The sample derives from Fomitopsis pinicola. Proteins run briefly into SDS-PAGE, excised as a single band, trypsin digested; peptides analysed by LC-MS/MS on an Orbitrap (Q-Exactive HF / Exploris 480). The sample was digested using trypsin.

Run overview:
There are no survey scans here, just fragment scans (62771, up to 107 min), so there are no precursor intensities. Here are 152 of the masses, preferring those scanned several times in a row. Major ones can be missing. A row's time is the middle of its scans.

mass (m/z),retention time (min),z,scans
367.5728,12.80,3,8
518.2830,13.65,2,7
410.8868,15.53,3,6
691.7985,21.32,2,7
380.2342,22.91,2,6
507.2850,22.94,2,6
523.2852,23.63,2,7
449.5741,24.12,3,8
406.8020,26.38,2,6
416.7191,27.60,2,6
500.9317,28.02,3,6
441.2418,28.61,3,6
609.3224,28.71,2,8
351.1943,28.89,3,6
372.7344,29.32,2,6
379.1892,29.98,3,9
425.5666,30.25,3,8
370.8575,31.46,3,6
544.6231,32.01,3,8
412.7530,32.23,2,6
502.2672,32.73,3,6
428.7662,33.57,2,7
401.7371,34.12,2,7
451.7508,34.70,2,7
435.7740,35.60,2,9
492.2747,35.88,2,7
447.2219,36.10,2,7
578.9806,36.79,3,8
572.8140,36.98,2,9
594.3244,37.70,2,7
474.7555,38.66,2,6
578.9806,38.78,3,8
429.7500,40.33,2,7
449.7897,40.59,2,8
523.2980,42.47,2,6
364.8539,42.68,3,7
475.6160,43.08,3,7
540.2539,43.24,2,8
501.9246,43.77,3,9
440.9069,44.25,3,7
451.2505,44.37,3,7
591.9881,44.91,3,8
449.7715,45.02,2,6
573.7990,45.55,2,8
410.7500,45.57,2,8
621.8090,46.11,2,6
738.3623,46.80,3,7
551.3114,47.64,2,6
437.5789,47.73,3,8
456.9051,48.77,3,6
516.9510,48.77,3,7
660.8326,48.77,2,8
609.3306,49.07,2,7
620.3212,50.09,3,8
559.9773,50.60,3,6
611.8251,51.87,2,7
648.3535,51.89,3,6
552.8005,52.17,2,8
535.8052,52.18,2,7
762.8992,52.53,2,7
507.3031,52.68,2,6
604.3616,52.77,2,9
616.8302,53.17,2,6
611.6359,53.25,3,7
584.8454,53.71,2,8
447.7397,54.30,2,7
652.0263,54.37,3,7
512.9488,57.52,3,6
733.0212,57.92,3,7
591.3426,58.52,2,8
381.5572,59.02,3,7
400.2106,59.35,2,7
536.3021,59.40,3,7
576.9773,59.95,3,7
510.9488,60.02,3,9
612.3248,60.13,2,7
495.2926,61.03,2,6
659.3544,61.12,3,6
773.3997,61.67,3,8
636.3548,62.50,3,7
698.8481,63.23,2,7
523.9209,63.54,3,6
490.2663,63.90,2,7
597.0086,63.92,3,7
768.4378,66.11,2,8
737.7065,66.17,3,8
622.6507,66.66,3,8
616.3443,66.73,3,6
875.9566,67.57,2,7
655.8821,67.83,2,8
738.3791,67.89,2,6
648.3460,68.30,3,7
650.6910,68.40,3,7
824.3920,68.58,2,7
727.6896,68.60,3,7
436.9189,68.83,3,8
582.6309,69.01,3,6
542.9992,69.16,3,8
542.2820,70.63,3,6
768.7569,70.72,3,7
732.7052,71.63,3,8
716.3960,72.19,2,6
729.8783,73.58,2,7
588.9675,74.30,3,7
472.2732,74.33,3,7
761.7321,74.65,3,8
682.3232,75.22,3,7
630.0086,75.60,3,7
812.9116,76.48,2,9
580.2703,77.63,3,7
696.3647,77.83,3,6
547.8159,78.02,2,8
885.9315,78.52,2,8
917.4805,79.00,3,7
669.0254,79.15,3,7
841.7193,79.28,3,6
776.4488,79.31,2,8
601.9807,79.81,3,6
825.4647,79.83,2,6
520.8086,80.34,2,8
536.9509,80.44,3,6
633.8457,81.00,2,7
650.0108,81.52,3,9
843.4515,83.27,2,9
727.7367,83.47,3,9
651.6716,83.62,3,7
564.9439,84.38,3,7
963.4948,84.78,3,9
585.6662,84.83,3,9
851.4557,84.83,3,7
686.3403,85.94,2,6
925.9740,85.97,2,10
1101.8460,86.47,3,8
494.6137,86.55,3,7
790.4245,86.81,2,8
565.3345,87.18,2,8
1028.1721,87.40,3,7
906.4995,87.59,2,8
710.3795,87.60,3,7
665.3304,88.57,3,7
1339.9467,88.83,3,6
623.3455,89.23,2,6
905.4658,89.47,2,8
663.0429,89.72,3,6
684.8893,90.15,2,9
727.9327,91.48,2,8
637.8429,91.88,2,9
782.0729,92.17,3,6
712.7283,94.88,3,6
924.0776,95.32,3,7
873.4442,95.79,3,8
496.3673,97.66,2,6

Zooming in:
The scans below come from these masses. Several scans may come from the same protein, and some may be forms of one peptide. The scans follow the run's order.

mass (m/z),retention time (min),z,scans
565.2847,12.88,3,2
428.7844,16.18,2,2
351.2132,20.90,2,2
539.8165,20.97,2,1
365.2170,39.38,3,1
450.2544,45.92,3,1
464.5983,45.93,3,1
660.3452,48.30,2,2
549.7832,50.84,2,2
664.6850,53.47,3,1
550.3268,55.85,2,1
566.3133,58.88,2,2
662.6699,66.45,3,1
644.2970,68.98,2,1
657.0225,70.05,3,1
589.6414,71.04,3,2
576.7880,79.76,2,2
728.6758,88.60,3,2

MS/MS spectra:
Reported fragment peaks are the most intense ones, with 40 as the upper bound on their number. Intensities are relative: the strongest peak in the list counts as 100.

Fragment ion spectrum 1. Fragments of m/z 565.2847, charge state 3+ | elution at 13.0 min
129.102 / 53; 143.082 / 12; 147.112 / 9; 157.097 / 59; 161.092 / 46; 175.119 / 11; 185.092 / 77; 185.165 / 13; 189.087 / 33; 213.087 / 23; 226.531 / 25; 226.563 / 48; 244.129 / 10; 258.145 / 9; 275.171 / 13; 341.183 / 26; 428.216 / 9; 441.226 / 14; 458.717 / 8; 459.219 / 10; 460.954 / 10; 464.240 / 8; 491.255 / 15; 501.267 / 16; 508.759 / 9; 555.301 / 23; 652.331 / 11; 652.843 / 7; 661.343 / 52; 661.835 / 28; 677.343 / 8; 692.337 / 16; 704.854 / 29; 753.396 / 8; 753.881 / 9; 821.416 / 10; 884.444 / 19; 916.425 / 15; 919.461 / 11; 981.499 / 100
Peak assignments:
129.102 y1-H2O
147.112 y1
157.097 int. SP-CO
161.092 a2
185.092 int. SP
189.087 b2
213.087 int. PD
244.129 int. DK
258.145 a3
275.171 y2
341.183 int. PDK
428.216 int. SPDK
491.255 y9 2+
501.267 y4
555.301 y10 2+
652.331 y12-H2O 2+
661.343 y12 2+
704.854 y13 2+
884.444 y8
981.499 y9
Top hit: TSPSPDKPPTNAPEQK - 0.99
From: Hsp90 chaperone protein kinase-targeting subunit (FOMPIDRAFT_1026086, S8EYZ3, Fomitopsis schrenkii)

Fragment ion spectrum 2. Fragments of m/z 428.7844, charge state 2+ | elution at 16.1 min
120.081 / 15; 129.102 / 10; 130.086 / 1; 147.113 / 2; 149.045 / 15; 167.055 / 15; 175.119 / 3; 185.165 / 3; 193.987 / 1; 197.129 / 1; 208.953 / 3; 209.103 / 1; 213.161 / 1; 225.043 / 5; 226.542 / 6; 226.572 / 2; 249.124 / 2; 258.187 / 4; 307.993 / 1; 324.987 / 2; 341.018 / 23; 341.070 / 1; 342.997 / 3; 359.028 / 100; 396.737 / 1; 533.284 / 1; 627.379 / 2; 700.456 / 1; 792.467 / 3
Peak assignments: -
Top hit: no confident match

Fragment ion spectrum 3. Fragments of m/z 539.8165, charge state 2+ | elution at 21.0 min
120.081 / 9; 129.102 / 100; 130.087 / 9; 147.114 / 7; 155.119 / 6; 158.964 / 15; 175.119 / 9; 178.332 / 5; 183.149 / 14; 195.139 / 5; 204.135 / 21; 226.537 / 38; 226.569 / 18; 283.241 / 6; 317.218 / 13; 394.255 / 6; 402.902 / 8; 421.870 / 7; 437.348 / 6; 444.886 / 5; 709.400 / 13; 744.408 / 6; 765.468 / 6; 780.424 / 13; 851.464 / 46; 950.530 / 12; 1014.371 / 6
Peak assignments:
120.081 immonium F
129.102 y1-H2O
130.087 y1-NH3
147.114 y1
204.135 y2
317.218 y3
709.400 y7
744.408 b8-H2O
780.424 y8
851.464 y9
950.530 y10
Top hit: KVAAGTSFIGK - 0.99
From: GST N-terminal domain-containing protein (FOMPIDRAFT_1021944, S8ELS7, Fomitopsis schrenkii)

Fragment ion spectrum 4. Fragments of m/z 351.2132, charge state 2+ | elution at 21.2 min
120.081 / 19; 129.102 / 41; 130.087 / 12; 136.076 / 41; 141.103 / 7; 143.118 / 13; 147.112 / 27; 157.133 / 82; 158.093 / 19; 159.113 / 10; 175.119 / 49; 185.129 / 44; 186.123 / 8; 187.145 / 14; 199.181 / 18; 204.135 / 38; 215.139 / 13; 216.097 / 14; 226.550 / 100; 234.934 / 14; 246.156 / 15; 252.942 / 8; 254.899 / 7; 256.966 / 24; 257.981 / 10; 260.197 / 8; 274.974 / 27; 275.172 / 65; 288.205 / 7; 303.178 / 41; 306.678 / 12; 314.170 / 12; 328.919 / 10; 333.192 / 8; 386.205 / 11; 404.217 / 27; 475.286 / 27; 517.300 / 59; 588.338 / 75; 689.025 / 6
Peak assignments:
129.102 y1-H2O
130.087 y1-NH3
147.112 y1
157.133 a2
185.129 b2
186.123 y2-H2O
204.135 y2
275.172 y3
314.170 int. ALE
386.205 y4-H2O
404.217 y4
517.300 y5
588.338 y6
Top hit: LALEAGK - 0.99
From: NAD-binding protein (FOMPIDRAFT_161248, S8EHP8, Fomitopsis schrenkii)

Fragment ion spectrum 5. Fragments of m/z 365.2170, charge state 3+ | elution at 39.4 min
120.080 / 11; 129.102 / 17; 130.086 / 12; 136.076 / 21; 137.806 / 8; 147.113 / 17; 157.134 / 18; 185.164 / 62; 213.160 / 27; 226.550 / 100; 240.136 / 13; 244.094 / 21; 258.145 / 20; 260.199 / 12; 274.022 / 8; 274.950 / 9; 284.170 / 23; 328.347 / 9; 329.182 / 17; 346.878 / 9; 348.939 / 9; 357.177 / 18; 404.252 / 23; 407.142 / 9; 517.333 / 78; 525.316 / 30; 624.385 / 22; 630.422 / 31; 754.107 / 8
Peak assignments:
129.102 y1-H2O
130.086 y1-NH3
147.113 y1
244.094 int. GDA
258.145 a3
284.170 y2
329.182 a4
357.177 b4
525.316 y5
624.385 y6
Top hit: LGDALVAGLHK - 0.99
From: Hsp90 chaperone protein kinase-targeting subunit (FOMPIDRAFT_1026086, S8EYZ3, Fomitopsis schrenkii)

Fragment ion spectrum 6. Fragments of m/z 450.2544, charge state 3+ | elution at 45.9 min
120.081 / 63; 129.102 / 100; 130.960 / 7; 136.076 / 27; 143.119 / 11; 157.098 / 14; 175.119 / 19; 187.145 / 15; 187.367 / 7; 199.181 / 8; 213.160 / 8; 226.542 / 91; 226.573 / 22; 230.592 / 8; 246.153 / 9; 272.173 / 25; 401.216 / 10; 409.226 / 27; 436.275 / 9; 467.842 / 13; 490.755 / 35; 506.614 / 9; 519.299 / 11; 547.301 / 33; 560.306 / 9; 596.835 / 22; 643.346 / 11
Peak assignments:
120.081 immonium F
129.102 a2
136.076 immonium Y
157.098 b2
175.119 y1
213.160 int. VL
409.226 y6 2+
490.755 y7 2+
547.301 y8 2+
596.835 y9 2+
Top hit: GVVLYPFQNRR - 0.99
From: NAD-binding protein (FOMPIDRAFT_161248, S8EHP8, Fomitopsis schrenkii)

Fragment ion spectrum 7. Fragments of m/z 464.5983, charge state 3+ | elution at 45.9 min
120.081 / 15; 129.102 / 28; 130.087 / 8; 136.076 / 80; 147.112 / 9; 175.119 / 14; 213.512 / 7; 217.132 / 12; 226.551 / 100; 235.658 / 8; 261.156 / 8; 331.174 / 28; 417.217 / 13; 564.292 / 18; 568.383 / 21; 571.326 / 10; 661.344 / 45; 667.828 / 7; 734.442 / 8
Peak assignments:
120.081 b3-H2O 2+
136.076 immonium Y
175.119 y1
331.174 y5 2+
417.217 y3
564.292 y4
568.383 b6
661.344 y5
Top hit: AKGVVLYPFQNR - 0.90
From: NAD-binding protein (FOMPIDRAFT_161248, S8EHP8, Fomitopsis schrenkii)

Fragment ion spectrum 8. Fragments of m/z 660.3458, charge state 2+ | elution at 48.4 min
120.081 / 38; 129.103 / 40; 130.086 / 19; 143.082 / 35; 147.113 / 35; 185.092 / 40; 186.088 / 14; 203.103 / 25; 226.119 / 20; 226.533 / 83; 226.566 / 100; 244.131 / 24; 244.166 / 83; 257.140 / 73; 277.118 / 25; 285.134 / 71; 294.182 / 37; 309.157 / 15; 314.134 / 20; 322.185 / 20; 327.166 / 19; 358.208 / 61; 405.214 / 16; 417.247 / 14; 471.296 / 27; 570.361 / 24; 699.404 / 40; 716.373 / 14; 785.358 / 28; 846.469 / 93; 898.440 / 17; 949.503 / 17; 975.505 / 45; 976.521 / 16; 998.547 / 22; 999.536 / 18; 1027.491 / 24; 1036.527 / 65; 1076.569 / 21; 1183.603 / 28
Peak assignments:
120.081 immonium F
129.103 y1-H2O
130.086 y1-NH3
143.082 b2
147.113 y1
185.092 int. TT-H2O
203.103 int. TT
226.119 b3-H2O
244.131 b3
244.166 y2
277.118 int. EF
327.166 b4-H2O
358.208 y3
471.296 y4
570.361 y5
699.404 y6
846.469 y7
975.505 y8
1076.569 y9
Top hit: AATTEFEVINPK - 0.99
From: Hsp90 chaperone protein kinase-targeting subunit (FOMPIDRAFT_1026086, S8EYZ3, Fomitopsis schrenkii)
Apparently also in the isolation window: HFSVEGQLEFK/2 at m/z 660.83, with b2 285.134, y2 294.182, b7 785.358, b8 898.440, y8 949.503, b9 1027.491, y9 1036.527, y10 1183.603

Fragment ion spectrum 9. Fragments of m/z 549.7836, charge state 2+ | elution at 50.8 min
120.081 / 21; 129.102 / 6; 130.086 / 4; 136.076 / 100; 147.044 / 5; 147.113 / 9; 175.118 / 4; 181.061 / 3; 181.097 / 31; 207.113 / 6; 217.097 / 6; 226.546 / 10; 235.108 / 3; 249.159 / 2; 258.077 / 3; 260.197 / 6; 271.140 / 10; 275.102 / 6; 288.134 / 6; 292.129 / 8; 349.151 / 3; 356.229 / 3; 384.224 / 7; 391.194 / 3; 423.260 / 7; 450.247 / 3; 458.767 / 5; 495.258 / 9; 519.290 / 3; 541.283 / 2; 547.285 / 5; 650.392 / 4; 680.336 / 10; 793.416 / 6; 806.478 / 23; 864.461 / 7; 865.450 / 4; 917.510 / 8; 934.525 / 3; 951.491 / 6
Peak assignments:
120.081 immonium F
175.118 y1
207.113 a2
217.097 b2-H2O
235.108 b2
288.134 b3-H2O
450.247 y3
680.336 y5
793.416 y6
864.461 y7
951.491 y8
Top hit: FSALTEQFR - 0.99
From: Hsp90 chaperone protein kinase-targeting subunit (FOMPIDRAFT_1026086, S8EYZ3, Fomitopsis schrenkii)
Apparently also in the isolation window: YQGVNLYIK/2 at m/z 549.30, with y1 147.113, y2 260.197, b2 292.129, b3 349.151, y3 423.260, y5 650.392, y7 806.478

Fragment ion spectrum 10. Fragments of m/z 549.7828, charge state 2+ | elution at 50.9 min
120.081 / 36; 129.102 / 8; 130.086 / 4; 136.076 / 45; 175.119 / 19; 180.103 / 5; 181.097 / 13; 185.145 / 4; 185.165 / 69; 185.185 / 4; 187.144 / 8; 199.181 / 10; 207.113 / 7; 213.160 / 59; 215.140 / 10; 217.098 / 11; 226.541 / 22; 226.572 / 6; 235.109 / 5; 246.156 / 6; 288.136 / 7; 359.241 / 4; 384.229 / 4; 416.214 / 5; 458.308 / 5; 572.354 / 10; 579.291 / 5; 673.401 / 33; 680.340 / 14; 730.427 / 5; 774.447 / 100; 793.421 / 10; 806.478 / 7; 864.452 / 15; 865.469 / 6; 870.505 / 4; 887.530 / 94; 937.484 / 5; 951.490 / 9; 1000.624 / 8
Same precursor as scan 9 and at about the same time. Recurring here: scan 9's b2, y1, y5, y6, y7 and y8.
Peak assignments:
120.081 immonium F
175.119 y1
207.113 a2
217.098 b2-H2O
235.109 b2
288.136 b3-H2O
579.291 y4
680.340 y5
793.421 y6
864.452 y7
951.490 y8
Top hit: FSALTEQFR - 0.99
From: Hsp90 chaperone protein kinase-targeting subunit (FOMPIDRAFT_1026086, S8EYZ3, Fomitopsis schrenkii)

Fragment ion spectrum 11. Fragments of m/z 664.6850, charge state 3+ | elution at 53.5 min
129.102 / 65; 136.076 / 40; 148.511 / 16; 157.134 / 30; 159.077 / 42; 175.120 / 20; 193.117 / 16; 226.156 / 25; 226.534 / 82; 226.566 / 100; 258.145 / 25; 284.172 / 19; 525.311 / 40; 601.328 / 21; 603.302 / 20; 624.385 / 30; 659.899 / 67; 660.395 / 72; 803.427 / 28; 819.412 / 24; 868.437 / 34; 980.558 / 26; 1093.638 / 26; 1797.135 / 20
Compared with scan 5, this peptide measures about 898.40 Da heavier. The peaks in common include that scan's y2, y5 and y6.
Peak assignments:
129.102 y1-H2O
159.077 b2
258.145 b3
284.172 y2
525.311 y5
624.385 y6
659.899 y13 2+
660.395 y13 2+ iso1
803.427 y16 2+
980.558 y10
1093.638 y11
Top hit: TGVEGDDPKLGDALVAGLHK - 0.90
From: Hsp90 chaperone protein kinase-targeting subunit (FOMPIDRAFT_1026086, S8EYZ3, Fomitopsis schrenkii)

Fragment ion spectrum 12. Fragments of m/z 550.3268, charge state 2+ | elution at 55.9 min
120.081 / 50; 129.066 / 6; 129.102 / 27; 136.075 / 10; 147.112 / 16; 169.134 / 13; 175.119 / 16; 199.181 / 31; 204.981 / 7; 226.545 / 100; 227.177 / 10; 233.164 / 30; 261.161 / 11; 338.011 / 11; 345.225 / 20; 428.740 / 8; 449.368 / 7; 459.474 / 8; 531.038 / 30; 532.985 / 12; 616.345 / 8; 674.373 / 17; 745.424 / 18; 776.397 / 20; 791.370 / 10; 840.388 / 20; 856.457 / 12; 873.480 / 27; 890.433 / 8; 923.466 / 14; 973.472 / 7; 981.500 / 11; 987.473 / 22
Peak assignments:
175.119 y1
199.181 a2
227.177 b2
345.225 y3
674.373 y6
745.424 y7
856.457 y8-NH3
873.480 y8
Top hit: LIQATLDGLR - 0.99
From: GPI ethanolamine phosphate transferase 1 (FOMPIDRAFT_1147599, S8FCF9, Fomitopsis schrenkii)

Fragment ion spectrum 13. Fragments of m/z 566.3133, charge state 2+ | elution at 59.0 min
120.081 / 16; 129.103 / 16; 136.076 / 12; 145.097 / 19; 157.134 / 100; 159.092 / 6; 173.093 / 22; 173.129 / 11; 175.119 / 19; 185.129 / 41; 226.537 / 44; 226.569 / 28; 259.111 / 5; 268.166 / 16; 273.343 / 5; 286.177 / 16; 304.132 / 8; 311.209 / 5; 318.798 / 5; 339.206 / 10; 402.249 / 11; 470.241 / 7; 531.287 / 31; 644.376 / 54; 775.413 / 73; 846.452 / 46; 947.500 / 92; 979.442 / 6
Peak assignments:
145.097 int. TA-CO
157.134 a2
173.093 int. TA
175.119 y1
185.129 b2
268.166 b3-H2O
286.177 b3
304.132 int. TAM
339.206 b4-H2O
402.249 y3
470.241 b5-H2O
531.287 y4
644.376 y5
775.413 y6
846.452 y7
947.500 y8
Top hit: AITAMIENIR - 0.99
From: NAD-binding protein (FOMPIDRAFT_161248, S8EHP8, Fomitopsis schrenkii)

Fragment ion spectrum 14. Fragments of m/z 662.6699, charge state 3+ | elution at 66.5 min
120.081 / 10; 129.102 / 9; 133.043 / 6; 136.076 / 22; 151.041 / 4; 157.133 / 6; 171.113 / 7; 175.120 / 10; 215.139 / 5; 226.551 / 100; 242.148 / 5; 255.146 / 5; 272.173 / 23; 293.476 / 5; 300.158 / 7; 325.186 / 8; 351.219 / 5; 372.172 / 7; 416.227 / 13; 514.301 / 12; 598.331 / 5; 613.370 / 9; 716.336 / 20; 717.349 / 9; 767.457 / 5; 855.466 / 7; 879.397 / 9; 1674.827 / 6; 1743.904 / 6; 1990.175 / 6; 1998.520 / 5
Peak assignments:
133.043 immonium C(cam)
175.120 y1
215.139 b2
255.146 y2-NH3
272.173 y2
300.158 int. ADI
325.186 b3-H2O
514.301 y4
613.370 y5
855.466 y7
Top hit: ITQLEADISC[Carbamidomethyl]NQVLEPR - 0.90
From: Hsp90 chaperone protein kinase-targeting subunit (FOMPIDRAFT_1026086, S8EYZ3, Fomitopsis schrenkii)

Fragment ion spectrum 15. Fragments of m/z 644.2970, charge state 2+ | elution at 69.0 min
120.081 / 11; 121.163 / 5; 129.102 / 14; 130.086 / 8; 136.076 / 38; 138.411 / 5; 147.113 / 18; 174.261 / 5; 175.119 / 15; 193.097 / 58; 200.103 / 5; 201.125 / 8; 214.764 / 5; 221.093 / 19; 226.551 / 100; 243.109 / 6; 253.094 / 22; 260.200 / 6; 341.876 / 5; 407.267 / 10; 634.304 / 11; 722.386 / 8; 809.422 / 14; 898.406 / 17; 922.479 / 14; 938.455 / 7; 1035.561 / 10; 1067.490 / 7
Peak assignments:
120.081 immonium F
129.102 y1-H2O
130.086 y1-NH3
136.076 immonium Y
147.113 y1
193.097 a2
221.093 b2
260.200 y2
407.267 y3
722.386 y5
809.422 y6
938.455 y7
1067.490 y8
Top hit: GYEESWEFIK - 0.99
From: Hsp90 chaperone protein kinase-targeting subunit (FOMPIDRAFT_1026086, S8EYZ3, Fomitopsis schrenkii)

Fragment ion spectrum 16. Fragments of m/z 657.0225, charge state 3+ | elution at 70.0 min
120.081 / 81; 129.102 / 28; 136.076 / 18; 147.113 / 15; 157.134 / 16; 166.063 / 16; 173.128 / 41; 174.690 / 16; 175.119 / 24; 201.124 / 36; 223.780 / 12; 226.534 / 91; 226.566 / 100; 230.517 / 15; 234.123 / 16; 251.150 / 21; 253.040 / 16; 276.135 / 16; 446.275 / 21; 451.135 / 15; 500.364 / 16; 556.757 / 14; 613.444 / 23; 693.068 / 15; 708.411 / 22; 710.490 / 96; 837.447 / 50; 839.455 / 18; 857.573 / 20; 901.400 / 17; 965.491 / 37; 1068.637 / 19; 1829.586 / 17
Peak assignments:
120.081 immonium F
136.076 immonium Y
175.119 y1
251.150 b2
500.364 y4
556.757 b9 2+
613.444 y5
710.490 y6
857.573 y7
901.400 b7
1068.637 y9
Top hit: LHEDKYDPNFPLLLVR - 0.90
From: GST N-terminal domain-containing protein (FOMPIDRAFT_1021944, S8ELS7, Fomitopsis schrenkii)

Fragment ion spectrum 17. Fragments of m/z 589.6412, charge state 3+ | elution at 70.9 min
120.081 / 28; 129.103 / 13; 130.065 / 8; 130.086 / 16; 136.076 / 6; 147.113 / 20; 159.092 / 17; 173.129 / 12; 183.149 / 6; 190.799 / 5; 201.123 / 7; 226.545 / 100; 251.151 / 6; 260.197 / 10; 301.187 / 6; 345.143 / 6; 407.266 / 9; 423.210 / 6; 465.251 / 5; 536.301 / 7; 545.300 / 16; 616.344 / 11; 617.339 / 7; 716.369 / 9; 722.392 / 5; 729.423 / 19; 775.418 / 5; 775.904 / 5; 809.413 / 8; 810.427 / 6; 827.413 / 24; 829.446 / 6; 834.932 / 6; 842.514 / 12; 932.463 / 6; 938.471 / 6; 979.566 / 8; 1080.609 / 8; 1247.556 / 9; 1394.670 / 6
Against scan 15, this peptide measures about 479.32 Da heavier. Recurring here: scan 15's y1, y2, y3, y5, y6 and y7.
Peak assignments:
120.081 immonium F
129.103 y1-H2O
130.086 y1-NH3
136.076 immonium Y
147.113 y1
159.092 immonium W
183.149 a2
260.197 y2
407.266 y3
536.301 y4
716.369 int. PLRGYE
722.392 y5
809.413 y6
827.413 y13 2+
829.446 b7
938.471 y7
Top hit: LPLRGYEESWEFIK - 0.99
From: Hsp90 chaperone protein kinase-targeting subunit (FOMPIDRAFT_1026086, S8EYZ3, Fomitopsis schrenkii)
Apparently also in the isolation window: VTQDMLTHLLAPSVSR/3 at m/z 589.99, with b2 201.123, y5 545.300, y6 616.344, y7 729.423, y8 842.514, y9 979.566, y10 1080.609

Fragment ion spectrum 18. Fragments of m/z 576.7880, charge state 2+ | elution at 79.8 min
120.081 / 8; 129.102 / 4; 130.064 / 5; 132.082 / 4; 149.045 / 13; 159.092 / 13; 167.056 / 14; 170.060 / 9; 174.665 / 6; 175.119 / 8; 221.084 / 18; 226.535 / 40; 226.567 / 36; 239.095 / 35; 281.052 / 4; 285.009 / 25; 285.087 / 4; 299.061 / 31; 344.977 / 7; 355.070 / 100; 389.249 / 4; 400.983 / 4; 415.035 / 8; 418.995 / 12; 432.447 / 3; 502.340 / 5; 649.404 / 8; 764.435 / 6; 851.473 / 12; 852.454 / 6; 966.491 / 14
Peak assignments:
120.081 immonium F
159.092 immonium W
175.119 y1
389.249 y3
502.340 y4
649.404 y5
764.435 y6
851.473 y7
966.491 y8
Top hit: WDSDFLTLR - 0.99
From: NAD-binding protein (FOMPIDRAFT_161248, S8EHP8, Fomitopsis schrenkii)

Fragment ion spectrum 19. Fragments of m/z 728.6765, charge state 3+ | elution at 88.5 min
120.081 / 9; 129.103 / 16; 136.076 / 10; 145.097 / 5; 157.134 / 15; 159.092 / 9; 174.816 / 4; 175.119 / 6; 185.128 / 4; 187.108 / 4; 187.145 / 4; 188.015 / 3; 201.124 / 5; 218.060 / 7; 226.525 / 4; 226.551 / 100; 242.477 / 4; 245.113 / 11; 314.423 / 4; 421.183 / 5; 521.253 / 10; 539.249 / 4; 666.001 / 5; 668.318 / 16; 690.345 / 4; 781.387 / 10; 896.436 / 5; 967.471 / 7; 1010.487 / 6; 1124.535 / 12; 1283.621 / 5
Peak assignments: -
Top hit: unassigned

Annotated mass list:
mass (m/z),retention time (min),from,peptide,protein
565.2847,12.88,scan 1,TSPSPDKPPTNAPEQK,Hsp90 chaperone protein kinase-targeting subunit (S8EYZ3)
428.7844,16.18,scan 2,not assigned,-
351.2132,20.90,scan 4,LALEAGK,NAD-binding protein (S8EHP8)
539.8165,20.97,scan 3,KVAAGTSFIGK,GST N-terminal domain-containing protein (S8ELS7)
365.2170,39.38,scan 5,LGDALVAGLHK,Hsp90 chaperone protein kinase-targeting subunit (S8EYZ3)
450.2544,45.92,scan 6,GVVLYPFQNRR,NAD-binding protein (S8EHP8)
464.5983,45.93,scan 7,AKGVVLYPFQNR,NAD-binding protein (S8EHP8)
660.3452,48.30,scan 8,AATTEFEVINPK,Hsp90 chaperone protein kinase-targeting subunit (S8EYZ3)
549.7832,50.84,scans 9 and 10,FSALTEQFR,Hsp90 chaperone protein kinase-targeting subunit (S8EYZ3)
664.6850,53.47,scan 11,TGVEGDDPKLGDALVAGLHK,Hsp90 chaperone protein kinase-targeting subunit (S8EYZ3)
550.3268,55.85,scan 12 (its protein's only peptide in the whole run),LIQATLDGLR,GPI ethanolamine phosphate transferase 1 (S8FCF9) (rests on one peptide)
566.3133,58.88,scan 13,AITAMIENIR,NAD-binding protein (S8EHP8)
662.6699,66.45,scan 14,ITQLEADISC[Carbamidomethyl]NQVLEPR,Hsp90 chaperone protein kinase-targeting subunit (S8EYZ3)
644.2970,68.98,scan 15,GYEESWEFIK,Hsp90 chaperone protein kinase-targeting subunit (S8EYZ3)
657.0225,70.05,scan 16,LHEDKYDPNFPLLLVR,GST N-terminal domain-containing protein (S8ELS7)
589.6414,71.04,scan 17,LPLRGYEESWEFIK,Hsp90 chaperone protein kinase-targeting subunit (S8EYZ3)
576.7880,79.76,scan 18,WDSDFLTLR,NAD-binding protein (S8EHP8)
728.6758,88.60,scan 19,not assigned,-

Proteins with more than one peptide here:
- Scans 1, 5, 8, 9, 10, 11, 14, 15 and 17: 8 peptides of Hsp90 chaperone protein kinase-targeting subunit (FOMPIDRAFT_1026086, S8EYZ3, Fomitopsis schrenkii). These scans cover residues 49-65, 81-105, 125-144, 208-219 and 255-268 of its 483 residues.
- Scans 3 and 16: 2 peptides of GST N-terminal domain-containing protein (FOMPIDRAFT_1021944, S8ELS7, Fomitopsis schrenkii). These scans cover residues 105-131 of its 292 residues.
- Scans 4, 6, 7, 13 and 18: 5 peptides of NAD-binding protein (FOMPIDRAFT_161248, S8EHP8, Fomitopsis schrenkii). These scans cover residues 95-101, 125-146 and 211-220 of its 388 residues.